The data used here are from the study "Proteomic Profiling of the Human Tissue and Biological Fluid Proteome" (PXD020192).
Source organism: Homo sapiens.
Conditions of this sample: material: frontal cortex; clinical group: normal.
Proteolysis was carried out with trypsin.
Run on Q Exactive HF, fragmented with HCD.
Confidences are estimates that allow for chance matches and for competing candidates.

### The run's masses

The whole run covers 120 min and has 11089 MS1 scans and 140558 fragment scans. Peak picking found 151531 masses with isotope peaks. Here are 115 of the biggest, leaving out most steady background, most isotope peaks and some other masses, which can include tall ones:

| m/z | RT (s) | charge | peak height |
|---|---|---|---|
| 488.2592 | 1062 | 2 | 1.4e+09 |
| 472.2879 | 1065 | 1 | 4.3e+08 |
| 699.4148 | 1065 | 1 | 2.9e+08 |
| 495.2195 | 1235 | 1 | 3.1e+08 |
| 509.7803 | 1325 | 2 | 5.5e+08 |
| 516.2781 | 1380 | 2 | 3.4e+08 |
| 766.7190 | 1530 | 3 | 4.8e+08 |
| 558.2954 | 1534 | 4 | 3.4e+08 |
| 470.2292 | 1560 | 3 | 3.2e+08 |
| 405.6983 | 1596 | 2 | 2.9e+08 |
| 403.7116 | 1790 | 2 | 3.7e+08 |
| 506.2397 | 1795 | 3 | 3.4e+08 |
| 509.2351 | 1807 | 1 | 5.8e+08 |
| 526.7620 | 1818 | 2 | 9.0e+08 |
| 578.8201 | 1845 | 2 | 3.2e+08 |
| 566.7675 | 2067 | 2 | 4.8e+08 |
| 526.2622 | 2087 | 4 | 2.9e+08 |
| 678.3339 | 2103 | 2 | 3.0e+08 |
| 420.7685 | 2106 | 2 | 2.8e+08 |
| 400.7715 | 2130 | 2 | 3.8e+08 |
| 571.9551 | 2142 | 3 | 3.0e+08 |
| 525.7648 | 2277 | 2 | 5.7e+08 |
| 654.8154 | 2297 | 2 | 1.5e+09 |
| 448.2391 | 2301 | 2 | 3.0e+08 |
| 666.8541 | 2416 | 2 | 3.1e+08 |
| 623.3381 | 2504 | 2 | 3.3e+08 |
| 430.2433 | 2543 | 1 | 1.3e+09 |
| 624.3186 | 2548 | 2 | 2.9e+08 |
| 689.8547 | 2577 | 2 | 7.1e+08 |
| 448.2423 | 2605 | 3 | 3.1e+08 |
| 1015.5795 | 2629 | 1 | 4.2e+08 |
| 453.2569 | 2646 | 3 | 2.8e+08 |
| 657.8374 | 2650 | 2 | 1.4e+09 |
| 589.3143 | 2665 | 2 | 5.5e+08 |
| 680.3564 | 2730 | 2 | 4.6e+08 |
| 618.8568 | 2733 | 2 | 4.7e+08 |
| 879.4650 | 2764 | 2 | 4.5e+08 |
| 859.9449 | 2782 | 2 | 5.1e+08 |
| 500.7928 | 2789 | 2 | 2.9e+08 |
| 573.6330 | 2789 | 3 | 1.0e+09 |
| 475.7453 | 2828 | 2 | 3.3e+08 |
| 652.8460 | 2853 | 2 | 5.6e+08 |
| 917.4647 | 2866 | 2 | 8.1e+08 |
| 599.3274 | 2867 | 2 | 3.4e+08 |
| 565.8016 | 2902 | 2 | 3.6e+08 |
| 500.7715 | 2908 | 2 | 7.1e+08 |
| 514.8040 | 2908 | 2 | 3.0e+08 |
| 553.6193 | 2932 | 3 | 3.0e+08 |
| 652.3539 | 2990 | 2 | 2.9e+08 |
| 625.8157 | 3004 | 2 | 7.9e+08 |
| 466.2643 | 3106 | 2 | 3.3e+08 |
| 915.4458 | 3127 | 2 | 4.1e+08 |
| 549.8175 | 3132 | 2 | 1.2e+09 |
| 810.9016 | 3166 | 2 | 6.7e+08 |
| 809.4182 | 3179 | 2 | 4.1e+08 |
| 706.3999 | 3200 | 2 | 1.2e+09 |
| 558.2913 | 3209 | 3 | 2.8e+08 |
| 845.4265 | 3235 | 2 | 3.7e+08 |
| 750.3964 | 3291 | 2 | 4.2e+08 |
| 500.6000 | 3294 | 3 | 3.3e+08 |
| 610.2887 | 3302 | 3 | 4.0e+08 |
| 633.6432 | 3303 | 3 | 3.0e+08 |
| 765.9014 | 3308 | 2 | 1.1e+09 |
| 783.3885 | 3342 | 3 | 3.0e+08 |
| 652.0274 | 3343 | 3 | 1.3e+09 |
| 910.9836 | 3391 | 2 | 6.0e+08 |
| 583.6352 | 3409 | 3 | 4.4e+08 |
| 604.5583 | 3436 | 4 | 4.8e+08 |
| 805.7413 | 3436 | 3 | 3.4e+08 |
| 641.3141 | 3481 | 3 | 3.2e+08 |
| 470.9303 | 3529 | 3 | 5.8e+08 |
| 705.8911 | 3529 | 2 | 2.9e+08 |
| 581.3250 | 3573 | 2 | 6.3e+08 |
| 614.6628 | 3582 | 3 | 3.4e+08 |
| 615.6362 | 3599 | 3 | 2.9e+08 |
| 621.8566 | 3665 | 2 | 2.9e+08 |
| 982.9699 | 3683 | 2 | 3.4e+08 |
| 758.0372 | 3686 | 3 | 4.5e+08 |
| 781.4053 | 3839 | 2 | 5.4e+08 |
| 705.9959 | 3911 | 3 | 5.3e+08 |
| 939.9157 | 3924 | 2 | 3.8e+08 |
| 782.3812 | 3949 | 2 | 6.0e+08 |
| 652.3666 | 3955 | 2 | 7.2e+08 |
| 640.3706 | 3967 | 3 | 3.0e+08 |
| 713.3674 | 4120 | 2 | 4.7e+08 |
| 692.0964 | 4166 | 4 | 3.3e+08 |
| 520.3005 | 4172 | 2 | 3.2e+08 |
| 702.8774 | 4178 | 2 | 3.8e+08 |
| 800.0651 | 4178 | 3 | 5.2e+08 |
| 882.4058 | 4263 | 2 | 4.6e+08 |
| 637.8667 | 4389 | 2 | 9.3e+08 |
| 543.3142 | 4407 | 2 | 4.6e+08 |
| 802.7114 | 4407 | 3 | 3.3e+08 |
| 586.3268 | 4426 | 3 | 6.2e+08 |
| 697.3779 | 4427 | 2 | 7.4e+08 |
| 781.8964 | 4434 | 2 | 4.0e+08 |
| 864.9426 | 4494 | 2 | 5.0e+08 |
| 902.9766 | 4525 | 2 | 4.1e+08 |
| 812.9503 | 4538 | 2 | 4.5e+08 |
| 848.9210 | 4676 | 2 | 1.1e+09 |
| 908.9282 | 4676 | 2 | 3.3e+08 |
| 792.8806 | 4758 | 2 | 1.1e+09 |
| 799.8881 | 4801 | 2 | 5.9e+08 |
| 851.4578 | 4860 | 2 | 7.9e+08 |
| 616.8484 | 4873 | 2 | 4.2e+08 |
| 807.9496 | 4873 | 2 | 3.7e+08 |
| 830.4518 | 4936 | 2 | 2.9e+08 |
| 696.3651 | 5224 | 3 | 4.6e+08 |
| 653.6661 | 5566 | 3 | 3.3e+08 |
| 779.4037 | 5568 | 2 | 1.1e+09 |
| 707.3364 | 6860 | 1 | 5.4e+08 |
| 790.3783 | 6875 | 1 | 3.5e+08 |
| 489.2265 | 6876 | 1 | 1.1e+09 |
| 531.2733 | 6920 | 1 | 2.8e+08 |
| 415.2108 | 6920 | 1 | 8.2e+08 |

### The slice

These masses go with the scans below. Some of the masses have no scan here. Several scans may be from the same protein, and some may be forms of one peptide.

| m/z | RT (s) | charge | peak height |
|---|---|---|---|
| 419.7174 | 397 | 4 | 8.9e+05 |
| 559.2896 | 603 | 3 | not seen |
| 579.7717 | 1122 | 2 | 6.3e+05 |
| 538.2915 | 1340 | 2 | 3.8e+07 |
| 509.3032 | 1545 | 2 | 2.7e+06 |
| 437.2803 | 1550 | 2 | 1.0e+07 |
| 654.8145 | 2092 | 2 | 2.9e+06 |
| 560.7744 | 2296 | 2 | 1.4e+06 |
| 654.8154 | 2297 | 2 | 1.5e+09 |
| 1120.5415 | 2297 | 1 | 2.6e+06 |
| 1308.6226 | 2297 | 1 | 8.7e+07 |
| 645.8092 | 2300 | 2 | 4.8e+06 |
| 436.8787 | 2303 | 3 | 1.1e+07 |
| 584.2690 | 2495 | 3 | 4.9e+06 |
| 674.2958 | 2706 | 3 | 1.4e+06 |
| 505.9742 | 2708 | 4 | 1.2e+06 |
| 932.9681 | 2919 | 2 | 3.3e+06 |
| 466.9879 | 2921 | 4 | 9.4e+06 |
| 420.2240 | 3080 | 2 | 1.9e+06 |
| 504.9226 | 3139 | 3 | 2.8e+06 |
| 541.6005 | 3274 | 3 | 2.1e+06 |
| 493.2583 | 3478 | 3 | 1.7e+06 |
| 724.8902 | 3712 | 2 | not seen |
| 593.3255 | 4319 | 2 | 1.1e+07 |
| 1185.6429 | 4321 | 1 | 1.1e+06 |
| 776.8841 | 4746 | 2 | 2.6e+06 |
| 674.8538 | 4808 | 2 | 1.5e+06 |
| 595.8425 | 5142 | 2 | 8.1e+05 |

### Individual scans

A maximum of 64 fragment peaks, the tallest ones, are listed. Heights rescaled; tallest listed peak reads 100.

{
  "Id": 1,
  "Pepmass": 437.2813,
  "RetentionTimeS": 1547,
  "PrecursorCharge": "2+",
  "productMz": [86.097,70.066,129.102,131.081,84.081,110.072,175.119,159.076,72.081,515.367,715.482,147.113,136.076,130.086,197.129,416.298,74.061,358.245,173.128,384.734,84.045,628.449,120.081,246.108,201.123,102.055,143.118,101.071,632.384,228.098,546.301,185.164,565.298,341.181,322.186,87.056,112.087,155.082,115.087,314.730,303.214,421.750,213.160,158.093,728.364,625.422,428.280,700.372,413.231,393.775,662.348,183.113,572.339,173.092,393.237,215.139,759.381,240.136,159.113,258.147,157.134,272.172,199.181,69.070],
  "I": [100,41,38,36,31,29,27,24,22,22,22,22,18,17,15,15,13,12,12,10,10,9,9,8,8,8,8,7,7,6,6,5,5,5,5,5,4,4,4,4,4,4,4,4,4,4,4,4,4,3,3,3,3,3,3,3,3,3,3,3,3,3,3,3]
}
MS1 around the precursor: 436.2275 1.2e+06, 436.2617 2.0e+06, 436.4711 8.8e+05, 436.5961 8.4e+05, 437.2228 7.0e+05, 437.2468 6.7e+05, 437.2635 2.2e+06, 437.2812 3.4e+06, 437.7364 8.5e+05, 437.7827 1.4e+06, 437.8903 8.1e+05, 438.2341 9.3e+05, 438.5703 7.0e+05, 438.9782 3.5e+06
Proposed sequence: SASLVLKR (almost certain)
What each peak is:
72.081,Imm-V
84.081,Imm-K-NH3
86.097,Imm-L/I
112.087,Imm-R-NH3
131.081,a2
158.093,y1-NH3
159.076,b2
173.128,int(SL-CO)
175.119,y1
183.113,int(SL-H2O)
185.164,int(LV-CO)
201.123,int(SL)
213.160,int(LV)
228.098,b3-H2O
246.108,b3
303.214,y2
314.730,y5++
341.181,b4-H2O
358.245,y6++
416.298,y3
515.367,y4
628.449,y5
715.482,y6

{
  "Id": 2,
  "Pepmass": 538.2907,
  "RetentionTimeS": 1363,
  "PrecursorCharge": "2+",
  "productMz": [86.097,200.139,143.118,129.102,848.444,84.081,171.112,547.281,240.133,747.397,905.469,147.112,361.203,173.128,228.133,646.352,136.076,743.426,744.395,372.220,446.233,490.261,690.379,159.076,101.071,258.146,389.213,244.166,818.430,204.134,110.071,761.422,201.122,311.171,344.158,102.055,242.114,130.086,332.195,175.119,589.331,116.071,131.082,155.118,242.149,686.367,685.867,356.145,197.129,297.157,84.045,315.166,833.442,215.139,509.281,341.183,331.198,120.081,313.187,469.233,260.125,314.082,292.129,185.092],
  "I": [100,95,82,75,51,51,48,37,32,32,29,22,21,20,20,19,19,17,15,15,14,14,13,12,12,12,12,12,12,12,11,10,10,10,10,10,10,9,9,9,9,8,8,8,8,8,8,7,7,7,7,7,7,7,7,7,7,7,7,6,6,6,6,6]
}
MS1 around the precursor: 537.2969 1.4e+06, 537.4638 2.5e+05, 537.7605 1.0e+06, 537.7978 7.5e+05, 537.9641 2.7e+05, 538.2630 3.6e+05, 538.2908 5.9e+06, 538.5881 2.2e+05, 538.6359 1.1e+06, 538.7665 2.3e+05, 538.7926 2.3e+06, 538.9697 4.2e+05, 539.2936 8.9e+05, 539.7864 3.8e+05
Proposed sequence: unassigned

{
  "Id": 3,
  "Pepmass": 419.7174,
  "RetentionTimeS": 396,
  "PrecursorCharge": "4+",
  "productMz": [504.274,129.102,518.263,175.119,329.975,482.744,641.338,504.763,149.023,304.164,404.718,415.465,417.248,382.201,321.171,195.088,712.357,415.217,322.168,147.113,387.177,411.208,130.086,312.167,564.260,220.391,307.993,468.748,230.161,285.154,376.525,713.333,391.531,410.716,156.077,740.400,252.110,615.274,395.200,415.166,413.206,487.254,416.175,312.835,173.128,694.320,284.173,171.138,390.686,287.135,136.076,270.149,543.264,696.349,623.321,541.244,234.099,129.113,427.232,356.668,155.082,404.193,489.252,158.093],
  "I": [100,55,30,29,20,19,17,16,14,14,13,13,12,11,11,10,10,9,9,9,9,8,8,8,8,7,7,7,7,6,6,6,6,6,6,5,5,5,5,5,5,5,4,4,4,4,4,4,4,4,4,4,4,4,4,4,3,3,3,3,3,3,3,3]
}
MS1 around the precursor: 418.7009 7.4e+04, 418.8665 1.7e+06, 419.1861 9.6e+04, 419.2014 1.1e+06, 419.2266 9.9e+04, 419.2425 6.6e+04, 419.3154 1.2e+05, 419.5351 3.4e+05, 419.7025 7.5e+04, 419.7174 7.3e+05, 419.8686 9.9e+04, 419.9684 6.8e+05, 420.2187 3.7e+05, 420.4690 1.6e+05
Proposed sequence: GRGSRGQHQAHSLER (almost certain)
What each peak is:
129.113,Imm-R
158.093,y1-NH3
175.119,y1
287.135,y2-NH3
304.164,y2
312.167,y5-H2O++
321.171,y5++
322.168,b9+++
391.531,b11+++
415.217,p-H2O++++
415.465,p-NH3++++
417.248,y3
482.744,b9++
487.254,y4-NH3
489.252,y8++
504.274,y4
518.263,b10++
623.321,y5-H2O
641.338,y5

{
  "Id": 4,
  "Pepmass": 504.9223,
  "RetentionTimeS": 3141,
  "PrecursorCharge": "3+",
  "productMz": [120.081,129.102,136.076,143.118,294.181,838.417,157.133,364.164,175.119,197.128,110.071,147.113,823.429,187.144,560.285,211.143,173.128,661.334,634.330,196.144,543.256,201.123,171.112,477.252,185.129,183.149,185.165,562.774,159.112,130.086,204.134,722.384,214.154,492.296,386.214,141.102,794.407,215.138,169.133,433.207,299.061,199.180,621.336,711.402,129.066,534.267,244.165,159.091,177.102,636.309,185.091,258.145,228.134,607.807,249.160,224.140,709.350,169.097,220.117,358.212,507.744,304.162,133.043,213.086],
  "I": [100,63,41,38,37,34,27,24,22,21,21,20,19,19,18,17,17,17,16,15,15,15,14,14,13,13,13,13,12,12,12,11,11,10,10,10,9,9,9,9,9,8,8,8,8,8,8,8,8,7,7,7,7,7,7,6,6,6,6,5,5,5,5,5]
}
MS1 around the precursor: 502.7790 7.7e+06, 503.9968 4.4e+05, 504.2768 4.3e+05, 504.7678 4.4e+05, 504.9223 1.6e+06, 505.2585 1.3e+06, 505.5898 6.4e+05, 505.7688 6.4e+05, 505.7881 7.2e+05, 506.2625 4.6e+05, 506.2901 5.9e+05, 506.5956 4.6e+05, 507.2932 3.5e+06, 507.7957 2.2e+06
Proposed sequence: QIFGDYKTT(-h2o)IC(cam)GK (more likely than not) / QIFGDYKT(-h2o)TIC(cam)GK (less likely)
Same sequence; the site is what is uncertain.
What each peak is (best match):
120.081,Imm-F
129.102,y1-H2O
130.086,y1-NH3
133.043,Imm-C(cam)
136.076,Imm-Y
147.113,y1
204.134,y2
214.154,a2
224.140,b2-H2O
364.164,y3
386.214,y7-H2O++
433.207,int(IFGD)
477.252,y4
534.267,y9++
543.256,b5-H2O
560.285,y5
562.774,y10++
636.309,y11++
661.334,y6

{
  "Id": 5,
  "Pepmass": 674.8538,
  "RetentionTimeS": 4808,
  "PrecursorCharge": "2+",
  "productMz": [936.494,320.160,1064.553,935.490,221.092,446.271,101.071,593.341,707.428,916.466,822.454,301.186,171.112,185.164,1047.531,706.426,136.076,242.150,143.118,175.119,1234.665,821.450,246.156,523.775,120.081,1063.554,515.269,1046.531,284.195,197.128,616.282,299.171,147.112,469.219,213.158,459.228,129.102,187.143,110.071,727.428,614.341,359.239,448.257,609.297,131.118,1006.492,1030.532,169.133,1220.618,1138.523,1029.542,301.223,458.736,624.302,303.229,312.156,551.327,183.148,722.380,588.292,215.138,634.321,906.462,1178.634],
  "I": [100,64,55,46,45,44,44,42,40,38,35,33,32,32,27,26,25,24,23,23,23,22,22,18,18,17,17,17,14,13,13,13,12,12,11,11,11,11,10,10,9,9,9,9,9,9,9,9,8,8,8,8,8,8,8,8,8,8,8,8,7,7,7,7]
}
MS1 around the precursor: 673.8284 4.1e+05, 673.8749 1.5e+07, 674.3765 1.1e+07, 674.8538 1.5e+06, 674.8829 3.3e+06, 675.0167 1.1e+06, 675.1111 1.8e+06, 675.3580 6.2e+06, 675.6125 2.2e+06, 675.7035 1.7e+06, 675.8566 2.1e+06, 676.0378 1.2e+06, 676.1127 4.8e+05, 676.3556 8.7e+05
Proposed sequence: YGVLPWNAFPGK (almost certain)
What each peak is:
120.081,Imm-F
129.102,y1-H2O
136.076,Imm-Y
147.112,y1
221.092,b2
301.186,y3
320.160,b3
448.257,y4
458.736,y8++
469.219,int(PWNA)
616.282,int(PWNAF)
916.466,y8
1029.542,y9

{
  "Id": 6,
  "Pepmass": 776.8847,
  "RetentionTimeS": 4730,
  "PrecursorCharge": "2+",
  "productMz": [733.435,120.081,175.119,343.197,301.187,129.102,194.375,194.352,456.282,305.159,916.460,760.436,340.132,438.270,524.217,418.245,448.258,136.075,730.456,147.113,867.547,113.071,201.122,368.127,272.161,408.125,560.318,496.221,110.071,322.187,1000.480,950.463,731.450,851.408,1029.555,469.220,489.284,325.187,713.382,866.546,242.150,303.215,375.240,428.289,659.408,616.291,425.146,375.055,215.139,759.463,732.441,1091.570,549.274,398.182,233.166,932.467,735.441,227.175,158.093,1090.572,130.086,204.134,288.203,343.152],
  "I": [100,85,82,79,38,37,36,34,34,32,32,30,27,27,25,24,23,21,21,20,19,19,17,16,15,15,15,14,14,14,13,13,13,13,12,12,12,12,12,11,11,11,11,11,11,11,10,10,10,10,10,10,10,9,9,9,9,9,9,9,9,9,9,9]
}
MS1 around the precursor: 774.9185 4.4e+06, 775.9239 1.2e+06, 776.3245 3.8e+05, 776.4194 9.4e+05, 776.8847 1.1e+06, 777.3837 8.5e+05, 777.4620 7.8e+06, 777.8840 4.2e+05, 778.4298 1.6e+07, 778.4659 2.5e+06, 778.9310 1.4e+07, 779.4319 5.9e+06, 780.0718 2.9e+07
Against scan 5, this peptide measures about 204.06 Da heavier. Recurring here: that scan's y1, y3, y4, y8 and y9. Moved by the same mass: scan 5's b2 to 425.146 (b3 here), b3 to 524.217 (b4 here).
Proposed sequence: (cam)-M(ox)YGVLPWNAFPGK (more likely than not)
What each peak is:
120.081,Imm-F
129.102,y1-H2O
130.086,y1-NH3
136.075,Imm-Y
147.113,y1
204.134,y2
301.187,y3
340.132,a2
368.127,b2
398.182,int(PWN)
425.146,b3
448.258,y4
469.220,int(PWNA)
496.221,a4
524.217,b4
616.291,int(PWNAF)
916.460,y8
1029.555,y9

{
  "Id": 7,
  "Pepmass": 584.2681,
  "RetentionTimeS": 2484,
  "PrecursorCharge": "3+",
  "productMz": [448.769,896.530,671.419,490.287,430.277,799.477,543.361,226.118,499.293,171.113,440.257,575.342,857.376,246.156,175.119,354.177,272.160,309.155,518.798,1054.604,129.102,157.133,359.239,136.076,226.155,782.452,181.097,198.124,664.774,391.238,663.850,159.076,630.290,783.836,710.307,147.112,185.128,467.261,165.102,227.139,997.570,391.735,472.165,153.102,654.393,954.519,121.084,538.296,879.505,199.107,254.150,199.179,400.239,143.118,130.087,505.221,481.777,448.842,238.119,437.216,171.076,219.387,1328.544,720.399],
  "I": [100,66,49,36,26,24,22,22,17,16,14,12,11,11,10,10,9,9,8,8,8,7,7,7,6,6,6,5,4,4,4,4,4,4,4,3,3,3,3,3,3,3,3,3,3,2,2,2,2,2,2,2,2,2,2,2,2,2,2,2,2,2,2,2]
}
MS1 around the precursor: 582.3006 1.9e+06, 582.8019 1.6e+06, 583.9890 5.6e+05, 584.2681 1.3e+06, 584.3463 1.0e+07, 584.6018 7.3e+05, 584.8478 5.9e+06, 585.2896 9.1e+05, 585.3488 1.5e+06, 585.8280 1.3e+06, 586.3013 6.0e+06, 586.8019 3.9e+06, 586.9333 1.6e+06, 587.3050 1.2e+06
Proposed sequence: ALFC(cam)GC(cam)GHEALTGTEK (about even)
What each peak is:
129.102,y1-H2O
130.087,y1-NH3
147.112,y1
157.133,a2
185.128,b2
630.290,y12++
710.307,y13++
783.836,y14++

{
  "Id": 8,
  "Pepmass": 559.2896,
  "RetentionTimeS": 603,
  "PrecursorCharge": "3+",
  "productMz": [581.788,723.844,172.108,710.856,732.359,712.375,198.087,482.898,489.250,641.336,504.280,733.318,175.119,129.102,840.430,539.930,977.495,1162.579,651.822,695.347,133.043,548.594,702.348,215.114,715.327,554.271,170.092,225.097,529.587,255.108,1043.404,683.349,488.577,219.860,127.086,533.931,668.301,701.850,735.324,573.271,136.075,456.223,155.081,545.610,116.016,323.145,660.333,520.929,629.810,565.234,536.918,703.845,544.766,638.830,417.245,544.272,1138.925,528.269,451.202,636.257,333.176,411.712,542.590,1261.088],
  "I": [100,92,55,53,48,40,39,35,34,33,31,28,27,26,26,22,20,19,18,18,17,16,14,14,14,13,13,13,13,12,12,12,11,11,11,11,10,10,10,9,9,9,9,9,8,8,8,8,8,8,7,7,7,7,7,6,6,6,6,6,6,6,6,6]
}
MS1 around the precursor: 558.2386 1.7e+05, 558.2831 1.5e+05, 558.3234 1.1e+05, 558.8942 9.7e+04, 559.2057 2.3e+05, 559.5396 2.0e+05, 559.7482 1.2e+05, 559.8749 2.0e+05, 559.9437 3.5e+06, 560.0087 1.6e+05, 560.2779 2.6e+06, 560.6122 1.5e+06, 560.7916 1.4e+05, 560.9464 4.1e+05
Same neutral mass as scan 3, in a different charge state, but 3 min later. Shared peaks include scan 3's y1, y3, y4, y5 and y8++.
Proposed sequence: GRGSRGQHQAHSLER (almost certain)
What each peak is:
175.119,y1
323.145,int(GQH)
411.712,y7-H2O++
417.245,y3
451.202,int(GQHQ)
489.250,y8++
504.280,y4
544.272,y9-H2O++
544.766,y9-NH3++
554.271,b6-NH3
573.271,y10-NH3++
581.788,y10++
641.336,y5
695.347,y6-NH3
712.375,y6
840.430,y7
977.495,y8
1162.579,y10

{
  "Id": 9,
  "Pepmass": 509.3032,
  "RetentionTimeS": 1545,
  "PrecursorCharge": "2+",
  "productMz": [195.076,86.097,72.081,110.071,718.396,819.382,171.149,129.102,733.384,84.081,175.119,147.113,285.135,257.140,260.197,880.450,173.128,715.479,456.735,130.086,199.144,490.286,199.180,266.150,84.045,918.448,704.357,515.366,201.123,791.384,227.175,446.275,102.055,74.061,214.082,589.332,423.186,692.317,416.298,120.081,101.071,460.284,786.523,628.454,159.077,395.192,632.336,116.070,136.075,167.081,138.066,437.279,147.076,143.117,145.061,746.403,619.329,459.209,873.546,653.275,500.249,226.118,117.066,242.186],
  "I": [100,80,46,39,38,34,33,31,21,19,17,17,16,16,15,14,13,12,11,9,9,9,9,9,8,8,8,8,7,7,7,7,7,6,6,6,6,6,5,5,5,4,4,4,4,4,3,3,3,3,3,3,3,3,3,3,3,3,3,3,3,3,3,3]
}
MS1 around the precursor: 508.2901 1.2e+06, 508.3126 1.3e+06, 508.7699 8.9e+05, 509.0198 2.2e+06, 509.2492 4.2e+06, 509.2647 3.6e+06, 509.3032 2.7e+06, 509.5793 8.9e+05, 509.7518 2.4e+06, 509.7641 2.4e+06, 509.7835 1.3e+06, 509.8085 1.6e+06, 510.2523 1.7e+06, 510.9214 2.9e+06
Relative to scan 1, the neutral mass is about 144.04 Da heavier. The peaks in common include that scan's y1, y3, y4, y5 and y6.
Proposed sequence: GSSASLVLKR (highly likely)
What each peak is:
72.081,Imm-V
84.081,Imm-K-NH3
86.097,Imm-L/I
117.066,a2
145.061,b2
175.119,y1
214.082,b3-H2O
416.298,y3
437.279,y8++
515.366,y4
628.454,y5
715.479,y6
786.523,y7
873.546,y8
Apparently also in the isolation window: VVDDELATR, 2+, precursor 509.27. Ions: b2 199.144, y4 460.284, y5 589.332, y6 704.357, y7 819.382, y8 918.448

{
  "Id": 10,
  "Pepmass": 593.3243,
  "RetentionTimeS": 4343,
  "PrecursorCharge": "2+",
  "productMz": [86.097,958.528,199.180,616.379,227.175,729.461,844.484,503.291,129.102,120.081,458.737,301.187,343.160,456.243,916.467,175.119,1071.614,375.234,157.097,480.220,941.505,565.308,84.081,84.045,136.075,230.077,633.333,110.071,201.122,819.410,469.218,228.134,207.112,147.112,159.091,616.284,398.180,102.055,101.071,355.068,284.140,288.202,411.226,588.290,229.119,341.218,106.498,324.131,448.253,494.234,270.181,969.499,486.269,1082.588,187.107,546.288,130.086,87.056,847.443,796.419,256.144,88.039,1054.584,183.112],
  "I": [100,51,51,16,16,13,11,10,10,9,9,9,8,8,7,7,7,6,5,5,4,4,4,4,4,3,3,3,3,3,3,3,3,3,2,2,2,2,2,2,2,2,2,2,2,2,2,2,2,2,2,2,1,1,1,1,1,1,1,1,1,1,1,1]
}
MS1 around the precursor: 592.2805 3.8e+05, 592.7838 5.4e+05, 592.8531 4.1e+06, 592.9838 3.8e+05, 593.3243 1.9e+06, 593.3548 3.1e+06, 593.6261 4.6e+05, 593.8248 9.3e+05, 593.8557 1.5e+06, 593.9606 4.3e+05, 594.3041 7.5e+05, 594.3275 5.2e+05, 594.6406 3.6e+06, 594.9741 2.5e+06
Compared with scan 5, the neutral mass is about 163.06 Da lighter. The peaks in common include that scan's y1, y3, y4, y8 and y8++. Shifted by that mass: scan 5's b3 to 157.097 (b2 here).
Proposed sequence: GVLPWNAFPGK (highly likely)
What each peak is:
84.081,Imm-K-NH3
86.097,Imm-L/I
87.056,Imm-N
120.081,Imm-F
129.102,a2
130.086,y1-NH3
147.112,y1
157.097,b2
159.091,Imm-W
187.107,y2-NH3
270.181,b3
301.187,y3
398.180,int(PWN)
448.253,y4
458.737,y8++
469.218,int(PWNA)
616.284,int(PWNAF)
633.333,y6
819.410,y7
916.467,y8

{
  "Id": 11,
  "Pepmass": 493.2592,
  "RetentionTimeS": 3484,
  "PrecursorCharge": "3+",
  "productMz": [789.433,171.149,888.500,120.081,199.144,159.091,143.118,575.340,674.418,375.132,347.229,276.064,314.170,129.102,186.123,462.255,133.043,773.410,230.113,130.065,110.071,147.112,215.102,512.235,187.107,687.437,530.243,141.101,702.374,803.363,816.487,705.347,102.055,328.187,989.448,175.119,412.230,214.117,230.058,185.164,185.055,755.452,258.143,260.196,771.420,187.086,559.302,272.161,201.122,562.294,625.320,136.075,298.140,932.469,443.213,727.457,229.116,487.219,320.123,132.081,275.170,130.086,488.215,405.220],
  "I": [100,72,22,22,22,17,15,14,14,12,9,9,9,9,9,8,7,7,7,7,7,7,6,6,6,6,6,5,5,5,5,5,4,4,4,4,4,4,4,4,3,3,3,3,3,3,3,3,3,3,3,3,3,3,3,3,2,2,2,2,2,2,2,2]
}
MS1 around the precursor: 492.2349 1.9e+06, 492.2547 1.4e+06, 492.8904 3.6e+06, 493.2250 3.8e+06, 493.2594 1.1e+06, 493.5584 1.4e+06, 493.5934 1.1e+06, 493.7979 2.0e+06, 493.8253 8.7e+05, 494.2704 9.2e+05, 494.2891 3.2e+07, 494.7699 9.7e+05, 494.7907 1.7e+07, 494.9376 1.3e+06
Proposed sequence: FGDLLNIDDTAKR (about even)
What each peak is:
120.081,Imm-F
175.119,y1
187.086,b2-H2O
320.123,b3
705.347,y6
773.410,b7
932.469,y8

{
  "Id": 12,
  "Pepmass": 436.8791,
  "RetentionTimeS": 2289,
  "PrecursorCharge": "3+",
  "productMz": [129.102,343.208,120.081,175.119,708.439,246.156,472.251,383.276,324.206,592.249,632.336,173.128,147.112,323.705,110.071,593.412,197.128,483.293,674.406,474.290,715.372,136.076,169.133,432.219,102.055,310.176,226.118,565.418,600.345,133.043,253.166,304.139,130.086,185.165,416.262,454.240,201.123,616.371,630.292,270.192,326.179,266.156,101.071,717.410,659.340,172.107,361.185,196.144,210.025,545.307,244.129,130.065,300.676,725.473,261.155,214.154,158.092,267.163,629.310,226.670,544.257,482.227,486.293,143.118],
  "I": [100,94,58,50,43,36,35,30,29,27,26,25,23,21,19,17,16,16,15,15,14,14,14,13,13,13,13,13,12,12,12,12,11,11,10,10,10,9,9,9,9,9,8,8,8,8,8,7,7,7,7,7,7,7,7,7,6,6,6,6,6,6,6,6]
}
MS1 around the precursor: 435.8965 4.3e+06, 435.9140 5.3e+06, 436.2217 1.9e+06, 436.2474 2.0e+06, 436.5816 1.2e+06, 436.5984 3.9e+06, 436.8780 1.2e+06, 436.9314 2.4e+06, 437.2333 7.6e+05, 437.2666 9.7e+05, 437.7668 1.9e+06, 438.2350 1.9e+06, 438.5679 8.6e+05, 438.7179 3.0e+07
Proposed sequence: TSASIGSLC(cam)ADAR (highly likely)
What each peak is:
133.043,Imm-C(cam)
158.092,y1-NH3
175.119,y1
246.156,y2
361.185,y3
432.219,y4
592.249,y5

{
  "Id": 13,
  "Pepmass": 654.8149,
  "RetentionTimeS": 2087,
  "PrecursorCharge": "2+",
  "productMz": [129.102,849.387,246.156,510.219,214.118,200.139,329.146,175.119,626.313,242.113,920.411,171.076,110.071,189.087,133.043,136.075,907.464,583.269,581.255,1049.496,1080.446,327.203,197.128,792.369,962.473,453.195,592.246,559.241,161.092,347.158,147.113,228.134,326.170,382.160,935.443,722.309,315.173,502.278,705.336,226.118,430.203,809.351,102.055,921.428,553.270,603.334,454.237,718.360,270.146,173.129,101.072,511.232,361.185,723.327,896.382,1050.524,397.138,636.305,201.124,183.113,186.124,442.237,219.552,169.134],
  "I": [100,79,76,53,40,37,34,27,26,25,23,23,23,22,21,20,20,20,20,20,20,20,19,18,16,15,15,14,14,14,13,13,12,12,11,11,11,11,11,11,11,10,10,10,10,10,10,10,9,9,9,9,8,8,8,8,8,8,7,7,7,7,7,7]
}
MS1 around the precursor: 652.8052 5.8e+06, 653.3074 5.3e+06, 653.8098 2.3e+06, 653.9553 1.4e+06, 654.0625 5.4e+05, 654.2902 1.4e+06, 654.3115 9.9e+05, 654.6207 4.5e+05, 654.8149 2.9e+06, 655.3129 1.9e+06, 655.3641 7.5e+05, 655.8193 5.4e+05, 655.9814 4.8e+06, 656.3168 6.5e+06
Same neutral mass as scan 12, at another charge, but 3 min earlier. Recurring here: scan 12's y1, y2, y3 and y5.
Proposed sequence: TSASIGSLC(cam)ADAR (almost certain)
What each peak is:
133.043,Imm-C(cam)
161.092,a2
171.076,b2-H2O
175.119,y1
189.087,b2
242.113,b3-H2O
246.156,y2
329.146,b4-H2O
347.158,b4
361.185,y3
442.237,b5-H2O
592.246,y5
705.336,y6
792.369,y7
849.387,y8
962.473,y9
1049.496,y10

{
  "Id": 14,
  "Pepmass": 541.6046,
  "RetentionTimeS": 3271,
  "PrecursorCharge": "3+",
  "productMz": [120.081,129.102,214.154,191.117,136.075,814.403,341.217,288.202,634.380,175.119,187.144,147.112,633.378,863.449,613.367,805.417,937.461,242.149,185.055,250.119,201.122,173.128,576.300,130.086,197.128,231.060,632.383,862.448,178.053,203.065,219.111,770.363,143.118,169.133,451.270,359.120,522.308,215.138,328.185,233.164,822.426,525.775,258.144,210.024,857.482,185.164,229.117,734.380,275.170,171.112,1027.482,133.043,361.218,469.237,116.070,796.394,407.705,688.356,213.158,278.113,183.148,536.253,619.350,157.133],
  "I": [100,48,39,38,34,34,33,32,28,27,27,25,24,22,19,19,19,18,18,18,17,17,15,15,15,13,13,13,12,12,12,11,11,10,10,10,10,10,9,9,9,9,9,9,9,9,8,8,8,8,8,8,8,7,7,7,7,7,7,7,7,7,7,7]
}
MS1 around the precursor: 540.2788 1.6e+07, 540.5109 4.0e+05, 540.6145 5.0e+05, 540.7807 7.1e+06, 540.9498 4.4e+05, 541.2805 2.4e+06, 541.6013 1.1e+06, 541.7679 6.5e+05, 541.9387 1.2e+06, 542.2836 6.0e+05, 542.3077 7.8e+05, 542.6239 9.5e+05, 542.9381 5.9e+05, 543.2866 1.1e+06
Proposed sequence: DDQITLDEFKEAAK (almost certain)
What each peak is:
120.081,Imm-F
129.102,y1-H2O
130.086,y1-NH3
147.112,y1
201.122,y2-NH3
203.065,a2
231.060,b2
359.120,b3
469.237,y8++
525.775,y9++
576.300,y10++
688.356,y12-NH3++
805.417,y7-NH3
822.426,y7
937.461,y8

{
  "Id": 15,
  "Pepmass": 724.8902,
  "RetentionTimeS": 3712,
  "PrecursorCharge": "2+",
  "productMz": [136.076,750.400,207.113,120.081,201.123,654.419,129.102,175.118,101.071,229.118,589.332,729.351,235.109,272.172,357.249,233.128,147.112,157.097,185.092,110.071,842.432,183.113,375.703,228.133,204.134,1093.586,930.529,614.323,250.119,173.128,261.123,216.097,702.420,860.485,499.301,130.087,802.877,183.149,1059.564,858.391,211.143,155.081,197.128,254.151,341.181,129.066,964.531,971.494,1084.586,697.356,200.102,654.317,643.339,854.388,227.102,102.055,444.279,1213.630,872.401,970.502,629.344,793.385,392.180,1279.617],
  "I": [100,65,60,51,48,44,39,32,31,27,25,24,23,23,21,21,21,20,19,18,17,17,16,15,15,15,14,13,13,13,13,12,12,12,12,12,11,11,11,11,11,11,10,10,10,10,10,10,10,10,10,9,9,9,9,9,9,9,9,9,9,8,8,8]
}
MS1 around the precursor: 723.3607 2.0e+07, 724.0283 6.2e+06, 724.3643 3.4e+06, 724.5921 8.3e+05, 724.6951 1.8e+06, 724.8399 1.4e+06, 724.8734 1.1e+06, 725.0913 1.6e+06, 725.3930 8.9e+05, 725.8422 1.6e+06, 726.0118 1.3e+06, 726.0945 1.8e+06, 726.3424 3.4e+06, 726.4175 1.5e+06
Proposed sequence: LNQYDLLGQSIGK (almost certain)
What each peak is:
101.071,Imm-Q
129.102,y1-H2O
130.087,y1-NH3
136.076,Imm-Y
147.112,y1
204.134,y2
228.133,b2
392.180,int(YDL)
589.332,y6
702.420,y7
729.351,b6-H2O
842.432,b7-H2O
930.529,y9
1093.586,y10

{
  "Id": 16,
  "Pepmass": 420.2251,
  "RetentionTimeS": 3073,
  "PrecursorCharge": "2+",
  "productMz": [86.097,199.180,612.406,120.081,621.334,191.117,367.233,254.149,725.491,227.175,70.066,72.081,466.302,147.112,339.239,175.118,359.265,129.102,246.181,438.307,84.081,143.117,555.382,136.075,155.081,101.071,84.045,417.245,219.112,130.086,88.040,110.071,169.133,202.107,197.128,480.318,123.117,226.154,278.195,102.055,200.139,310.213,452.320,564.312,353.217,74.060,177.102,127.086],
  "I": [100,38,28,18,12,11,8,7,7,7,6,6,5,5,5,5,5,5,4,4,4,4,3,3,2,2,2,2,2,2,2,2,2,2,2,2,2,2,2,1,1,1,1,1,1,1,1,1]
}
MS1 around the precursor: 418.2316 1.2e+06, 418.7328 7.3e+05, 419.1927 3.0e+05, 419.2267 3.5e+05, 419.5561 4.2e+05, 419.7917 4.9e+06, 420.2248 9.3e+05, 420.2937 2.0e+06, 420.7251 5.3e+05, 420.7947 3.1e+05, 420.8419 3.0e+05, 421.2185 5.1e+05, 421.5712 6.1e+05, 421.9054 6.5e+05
Proposed sequence: AFGFIER (about even)
What each peak is:
84.045,Imm-E-H2O
86.097,Imm-L/I
102.055,Imm-E
120.081,Imm-F
175.118,y1
191.117,a2
219.112,b2
417.245,y3
564.312,y4
621.334,y5

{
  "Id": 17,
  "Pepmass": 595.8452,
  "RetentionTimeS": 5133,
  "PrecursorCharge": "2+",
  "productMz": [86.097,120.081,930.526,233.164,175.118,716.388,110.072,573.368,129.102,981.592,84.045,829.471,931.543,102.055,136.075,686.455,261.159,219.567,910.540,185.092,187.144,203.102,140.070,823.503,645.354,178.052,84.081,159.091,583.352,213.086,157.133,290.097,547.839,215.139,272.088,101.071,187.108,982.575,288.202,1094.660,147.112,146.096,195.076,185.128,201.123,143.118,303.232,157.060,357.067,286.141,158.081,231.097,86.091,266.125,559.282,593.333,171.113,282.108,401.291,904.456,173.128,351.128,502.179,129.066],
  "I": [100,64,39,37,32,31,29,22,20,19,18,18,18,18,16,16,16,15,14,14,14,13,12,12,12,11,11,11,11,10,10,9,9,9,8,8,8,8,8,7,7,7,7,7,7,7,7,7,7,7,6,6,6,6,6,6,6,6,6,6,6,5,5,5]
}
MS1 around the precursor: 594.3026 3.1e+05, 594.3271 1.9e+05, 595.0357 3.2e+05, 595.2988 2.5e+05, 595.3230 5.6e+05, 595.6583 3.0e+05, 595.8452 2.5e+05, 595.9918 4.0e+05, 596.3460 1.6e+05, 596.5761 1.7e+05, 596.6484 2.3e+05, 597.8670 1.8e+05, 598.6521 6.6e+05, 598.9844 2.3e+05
Proposed sequence: FLTLAEDILR (almost certain)
What each peak is:
84.045,Imm-E-H2O
86.097,Imm-L/I
102.055,Imm-E
120.081,Imm-F
175.118,y1
233.164,a2
261.159,b2
288.202,y2
401.291,y3
645.354,y5
716.388,y6
829.471,y7
930.526,y8

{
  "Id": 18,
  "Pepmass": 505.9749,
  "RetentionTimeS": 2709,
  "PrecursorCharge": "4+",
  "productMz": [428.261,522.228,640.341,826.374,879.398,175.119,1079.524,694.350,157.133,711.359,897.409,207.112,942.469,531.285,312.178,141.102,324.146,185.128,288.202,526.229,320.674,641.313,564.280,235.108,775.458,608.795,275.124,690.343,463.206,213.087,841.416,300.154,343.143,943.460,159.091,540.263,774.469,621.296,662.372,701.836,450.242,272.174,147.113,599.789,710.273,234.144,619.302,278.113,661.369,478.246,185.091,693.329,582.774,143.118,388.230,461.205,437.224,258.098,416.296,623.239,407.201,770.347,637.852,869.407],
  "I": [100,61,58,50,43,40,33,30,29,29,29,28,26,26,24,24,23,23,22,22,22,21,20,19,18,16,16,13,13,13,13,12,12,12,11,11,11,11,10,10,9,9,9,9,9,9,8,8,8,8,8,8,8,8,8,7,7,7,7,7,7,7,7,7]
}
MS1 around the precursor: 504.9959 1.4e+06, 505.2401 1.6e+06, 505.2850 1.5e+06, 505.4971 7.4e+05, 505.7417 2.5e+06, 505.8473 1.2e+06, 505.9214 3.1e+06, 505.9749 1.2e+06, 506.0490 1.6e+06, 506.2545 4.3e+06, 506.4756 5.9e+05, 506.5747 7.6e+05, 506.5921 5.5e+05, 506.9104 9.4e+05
Proposed sequence: FQSHLGHEDLFSC(cam)C(cam)QR (highly likely)
What each peak is:
175.119,y1
463.206,y3
526.229,b9++
582.774,b10++
623.239,y4
710.273,y5

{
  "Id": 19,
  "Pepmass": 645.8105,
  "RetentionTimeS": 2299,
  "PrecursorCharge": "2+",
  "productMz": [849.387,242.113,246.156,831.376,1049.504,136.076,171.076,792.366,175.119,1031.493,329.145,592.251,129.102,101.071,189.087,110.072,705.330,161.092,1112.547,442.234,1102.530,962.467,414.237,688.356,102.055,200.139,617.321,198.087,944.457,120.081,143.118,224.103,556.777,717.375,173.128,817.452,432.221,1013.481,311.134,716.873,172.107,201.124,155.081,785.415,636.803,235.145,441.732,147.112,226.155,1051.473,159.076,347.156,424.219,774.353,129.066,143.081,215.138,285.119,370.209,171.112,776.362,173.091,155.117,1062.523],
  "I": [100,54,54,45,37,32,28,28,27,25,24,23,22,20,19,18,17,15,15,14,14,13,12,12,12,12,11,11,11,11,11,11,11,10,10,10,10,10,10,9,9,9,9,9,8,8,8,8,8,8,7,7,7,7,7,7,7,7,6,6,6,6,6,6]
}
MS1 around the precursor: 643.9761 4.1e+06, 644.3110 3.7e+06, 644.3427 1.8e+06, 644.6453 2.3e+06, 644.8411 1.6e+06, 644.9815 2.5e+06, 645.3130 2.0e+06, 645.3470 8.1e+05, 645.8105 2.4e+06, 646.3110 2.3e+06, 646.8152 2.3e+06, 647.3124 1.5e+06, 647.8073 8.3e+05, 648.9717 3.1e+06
Against scan 13, this peptide measures about 18.01 Da lighter. Recurring here: that scan's b2, y1, y2, y5, y6, y7, y8 and y9. Shifted by that mass: scan 13's b4 to 329.145, y10 to 1031.493.
Proposed sequence: TSAS(-h2o)IGSLC(cam)ADAR (more likely than not)
What each peak is:
143.118,int(IG-CO)
159.076,int(SA)
161.092,a2
171.076,b2-H2O
171.112,int(IG)
173.128,int(SL-CO)
175.119,y1
189.087,b2
201.124,int(SL)
242.113,b3-H2O
246.156,y2
311.134,b4-H2O
329.145,b4
424.219,b5-H2O
432.221,y4
592.251,y5
636.803,p-H2O++
705.330,y6
774.353,y7-H2O
792.366,y7
831.376,y8-H2O
849.387,y8
944.457,y9-H2O
962.467,y9
1013.481,y10-H2O
1031.493,y10
1102.530,y11

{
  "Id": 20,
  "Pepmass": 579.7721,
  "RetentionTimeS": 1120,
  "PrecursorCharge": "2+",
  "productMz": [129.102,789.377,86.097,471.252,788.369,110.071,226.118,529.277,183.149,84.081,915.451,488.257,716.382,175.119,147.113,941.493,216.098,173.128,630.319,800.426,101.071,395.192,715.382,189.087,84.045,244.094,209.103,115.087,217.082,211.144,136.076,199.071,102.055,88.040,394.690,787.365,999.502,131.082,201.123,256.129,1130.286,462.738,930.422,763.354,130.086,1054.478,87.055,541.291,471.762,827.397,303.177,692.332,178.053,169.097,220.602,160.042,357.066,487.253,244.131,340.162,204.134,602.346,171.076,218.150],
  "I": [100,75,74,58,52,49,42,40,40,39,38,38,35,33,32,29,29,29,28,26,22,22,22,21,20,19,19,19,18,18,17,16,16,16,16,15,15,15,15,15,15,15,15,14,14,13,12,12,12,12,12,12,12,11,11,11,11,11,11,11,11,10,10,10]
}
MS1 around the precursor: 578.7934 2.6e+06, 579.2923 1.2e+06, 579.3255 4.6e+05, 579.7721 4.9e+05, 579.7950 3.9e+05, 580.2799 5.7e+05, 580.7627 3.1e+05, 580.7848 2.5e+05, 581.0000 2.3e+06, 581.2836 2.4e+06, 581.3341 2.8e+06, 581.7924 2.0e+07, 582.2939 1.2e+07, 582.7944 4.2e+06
Proposed sequence: NEDGLTPEQR (almost certain)
What each peak is:
84.045,Imm-E-H2O
86.097,Imm-L/I
87.055,a1
88.040,Imm-D
101.071,Imm-Q
102.055,Imm-E
175.119,y1
216.098,a2
244.094,b2
303.177,y2
529.277,y4
630.319,y5
800.426,y7
915.451,y8

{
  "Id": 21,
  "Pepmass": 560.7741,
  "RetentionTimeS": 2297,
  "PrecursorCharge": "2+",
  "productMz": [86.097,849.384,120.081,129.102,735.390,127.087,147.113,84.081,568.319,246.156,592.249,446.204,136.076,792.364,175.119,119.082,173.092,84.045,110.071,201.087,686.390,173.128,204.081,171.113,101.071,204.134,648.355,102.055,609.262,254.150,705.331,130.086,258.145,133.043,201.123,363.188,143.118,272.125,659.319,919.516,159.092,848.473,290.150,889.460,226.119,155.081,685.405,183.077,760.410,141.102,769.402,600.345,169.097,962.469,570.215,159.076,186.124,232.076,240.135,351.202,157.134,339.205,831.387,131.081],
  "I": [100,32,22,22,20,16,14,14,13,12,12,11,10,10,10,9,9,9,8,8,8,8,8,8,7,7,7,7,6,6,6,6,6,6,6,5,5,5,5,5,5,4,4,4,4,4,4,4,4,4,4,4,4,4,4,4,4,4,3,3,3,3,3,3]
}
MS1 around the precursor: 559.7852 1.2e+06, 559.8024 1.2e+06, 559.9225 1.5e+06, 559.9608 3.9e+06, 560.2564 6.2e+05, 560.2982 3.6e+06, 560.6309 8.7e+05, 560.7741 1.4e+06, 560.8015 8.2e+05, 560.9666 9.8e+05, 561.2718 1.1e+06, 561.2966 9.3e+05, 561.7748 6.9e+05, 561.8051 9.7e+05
Against scan 13, this peptide measures about 188.08 Da lighter. The peaks in common include that scan's y1, y2, y5, y6, y7, y8 and y9. Shifted by that mass: scan 13's b4 to 159.076 (b2 here).
Proposed sequence: ASIGSLC(cam)ADAR (almost certain)
What each peak is:
86.097,Imm-L/I
131.081,a2
133.043,Imm-C(cam)
159.076,b2
175.119,y1
240.135,int(SIG-H2O)
246.156,y2
254.150,b3-H2O
258.145,int(SIG)
592.249,y5
705.331,y6
792.364,y7
831.387,y8-H2O
849.384,y8
962.469,y9

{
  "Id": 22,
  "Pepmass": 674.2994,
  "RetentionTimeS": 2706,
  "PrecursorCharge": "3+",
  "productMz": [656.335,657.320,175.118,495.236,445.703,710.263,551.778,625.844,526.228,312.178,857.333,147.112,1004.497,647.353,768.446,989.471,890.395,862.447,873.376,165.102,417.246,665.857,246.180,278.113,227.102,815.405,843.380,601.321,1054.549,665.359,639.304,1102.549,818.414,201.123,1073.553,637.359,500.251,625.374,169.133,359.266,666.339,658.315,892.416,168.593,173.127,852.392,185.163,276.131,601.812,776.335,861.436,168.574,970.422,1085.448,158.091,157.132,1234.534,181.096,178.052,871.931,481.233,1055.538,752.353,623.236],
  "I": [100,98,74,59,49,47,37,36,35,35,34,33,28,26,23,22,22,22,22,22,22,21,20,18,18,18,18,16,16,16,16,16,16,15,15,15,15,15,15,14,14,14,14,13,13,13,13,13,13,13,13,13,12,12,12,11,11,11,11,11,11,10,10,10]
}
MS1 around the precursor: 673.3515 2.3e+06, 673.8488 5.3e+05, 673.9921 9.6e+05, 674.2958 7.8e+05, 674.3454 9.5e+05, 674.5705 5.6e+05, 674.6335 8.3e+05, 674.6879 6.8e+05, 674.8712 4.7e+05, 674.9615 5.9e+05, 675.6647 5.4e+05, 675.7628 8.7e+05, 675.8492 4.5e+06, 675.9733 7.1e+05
The same neutral mass as scan 18, in a different charge state and at about the same time. Shared peaks include scan 18's b9++, y1, y4 and y5.
Proposed sequence: FQSHLGHEDLFSC(cam)C(cam)QR (highly likely)
What each peak is:
158.091,y1-NH3
175.118,y1
276.131,b2
526.228,b9++
623.236,y4
710.263,y5
857.333,y6
873.376,y14++
970.422,y7
1085.448,y8

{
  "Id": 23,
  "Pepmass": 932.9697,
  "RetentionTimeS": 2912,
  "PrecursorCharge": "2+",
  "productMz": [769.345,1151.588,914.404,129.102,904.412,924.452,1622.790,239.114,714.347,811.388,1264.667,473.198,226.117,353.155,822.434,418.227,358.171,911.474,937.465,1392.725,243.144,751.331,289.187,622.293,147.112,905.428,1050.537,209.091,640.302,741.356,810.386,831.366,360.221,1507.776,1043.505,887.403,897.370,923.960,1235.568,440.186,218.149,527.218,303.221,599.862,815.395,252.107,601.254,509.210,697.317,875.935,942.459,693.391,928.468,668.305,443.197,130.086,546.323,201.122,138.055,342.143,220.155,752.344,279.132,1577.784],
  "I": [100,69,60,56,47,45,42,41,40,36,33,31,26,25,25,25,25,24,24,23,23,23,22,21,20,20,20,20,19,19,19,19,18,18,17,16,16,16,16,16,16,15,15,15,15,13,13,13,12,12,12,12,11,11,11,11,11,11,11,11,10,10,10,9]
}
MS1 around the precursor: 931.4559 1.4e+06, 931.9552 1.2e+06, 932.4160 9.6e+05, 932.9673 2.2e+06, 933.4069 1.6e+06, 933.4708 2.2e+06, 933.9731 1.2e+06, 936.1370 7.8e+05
Compared with scan 14, this peptide measures about 242.13 Da heavier. The peaks in common include that scan's y1, y7 and y8. Shifted by that mass: scan 14's b2 to 473.198 (b4 here), b3 to 601.254 (b5 here).
Proposed sequence: NKDDQITLDEFKEAAK (almost certain)
What each peak is:
129.102,y1-H2O
130.086,y1-NH3
147.112,y1
201.122,y2-NH3
218.149,y2
226.117,b2-NH3
243.144,b2
289.187,y3
358.171,b3
418.227,y4
473.198,b4
546.323,y5
601.254,b5
693.391,y6
697.317,b6-NH3
714.347,b6
815.395,b7
822.434,y7
875.935,y15++
923.960,p-H2O++
924.452,p-NH3++
928.468,b8
937.465,y8
1043.505,b9
1050.537,y9
1151.588,y10
1264.667,y11
1392.725,y12
1507.776,y13
1622.790,y14

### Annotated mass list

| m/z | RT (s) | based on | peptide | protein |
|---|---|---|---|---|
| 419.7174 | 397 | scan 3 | GRGSRGQHQAHSLER | PLP1 |
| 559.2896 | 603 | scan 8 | GRGSRGQHQAHSLER | PLP1 |
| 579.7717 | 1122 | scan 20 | NEDGLTPEQR | VSNL1 |
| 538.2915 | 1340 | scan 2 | no label | - |
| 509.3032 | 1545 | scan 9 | GSSASLVLKR | SLC25A3 |
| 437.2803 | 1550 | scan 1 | SASLVLKR | SLC25A3 |
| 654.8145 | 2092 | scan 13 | TSASIGSLC(cam)ADAR | PLP1 |
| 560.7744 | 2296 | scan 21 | ASIGSLC(cam)ADAR | PLP1 |
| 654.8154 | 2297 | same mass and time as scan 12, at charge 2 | TSASIGSLC(cam)ADAR | PLP1 |
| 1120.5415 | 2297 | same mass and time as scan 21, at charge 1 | ASIGSLC(cam)ADAR | PLP1 |
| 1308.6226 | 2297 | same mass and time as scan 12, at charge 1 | TSASIGSLC(cam)ADAR | PLP1 |
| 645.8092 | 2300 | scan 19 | TSAS(-h2o)IGSLC(cam)ADAR (uncertain) | PLP1, if the peptide is right |
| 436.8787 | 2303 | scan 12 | TSASIGSLC(cam)ADAR | PLP1 |
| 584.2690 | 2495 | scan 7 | ALFC(cam)GC(cam)GHEALTGTEK (uncertain) | PLP1, if the peptide is right |
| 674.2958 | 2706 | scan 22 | FQSHLGHEDLFSC(cam)C(cam)QR | MFSD4A |
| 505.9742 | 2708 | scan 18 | FQSHLGHEDLFSC(cam)C(cam)QR | MFSD4A |
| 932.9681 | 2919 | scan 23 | NKDDQITLDEFKEAAK | VSNL1 |
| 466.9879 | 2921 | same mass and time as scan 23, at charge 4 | NKDDQITLDEFKEAAK | VSNL1 |
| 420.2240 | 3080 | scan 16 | AFGFIER (only a guess) | CSDE1, if the peptide is right |
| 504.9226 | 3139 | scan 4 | QIFGDYKTT(-h2o)IC(cam)GK (site uncertain) | PLP1 |
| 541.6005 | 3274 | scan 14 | DDQITLDEFKEAAK | VSNL1 |
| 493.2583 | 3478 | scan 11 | FGDLLNIDDTAKR (uncertain) | SORBS1, if the peptide is right |
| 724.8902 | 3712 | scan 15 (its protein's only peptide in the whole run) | LNQYDLLGQSIGK | GABRA2 (rests on one peptide) |
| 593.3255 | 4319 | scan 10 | GVLPWNAFPGK | PLP1 |
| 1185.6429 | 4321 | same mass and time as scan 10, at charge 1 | GVLPWNAFPGK | PLP1 |
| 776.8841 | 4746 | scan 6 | (cam)-M(ox)YGVLPWNAFPGK (uncertain) | PLP1, if the peptide is right |
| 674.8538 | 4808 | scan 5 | YGVLPWNAFPGK | PLP1 |
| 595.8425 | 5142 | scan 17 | FLTLAEDILR | RAB10 |

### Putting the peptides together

- Scans 1 and 9: 2 peptides of Solute carrier family 25 member 3 (SLC25A3, Q00325). These scans cover residues 296-305 of its 362 residues.
- Scans 3, 4, 5, 8, 10, 12, 13 and 21: 6 peptides of Myelin proteolipid protein (PLP1, P60201). These scans cover residues 99-111, 123-137, 193-205 and 207-218 of its 277 residues. Scans 6, 7 and 19 may belong here too.
- Scans 14, 20 and 23: 3 peptides of Visinin-like protein 1 (VSNL1, P62760). These scans cover residues 141-150 and 161-176 of its 191 residues.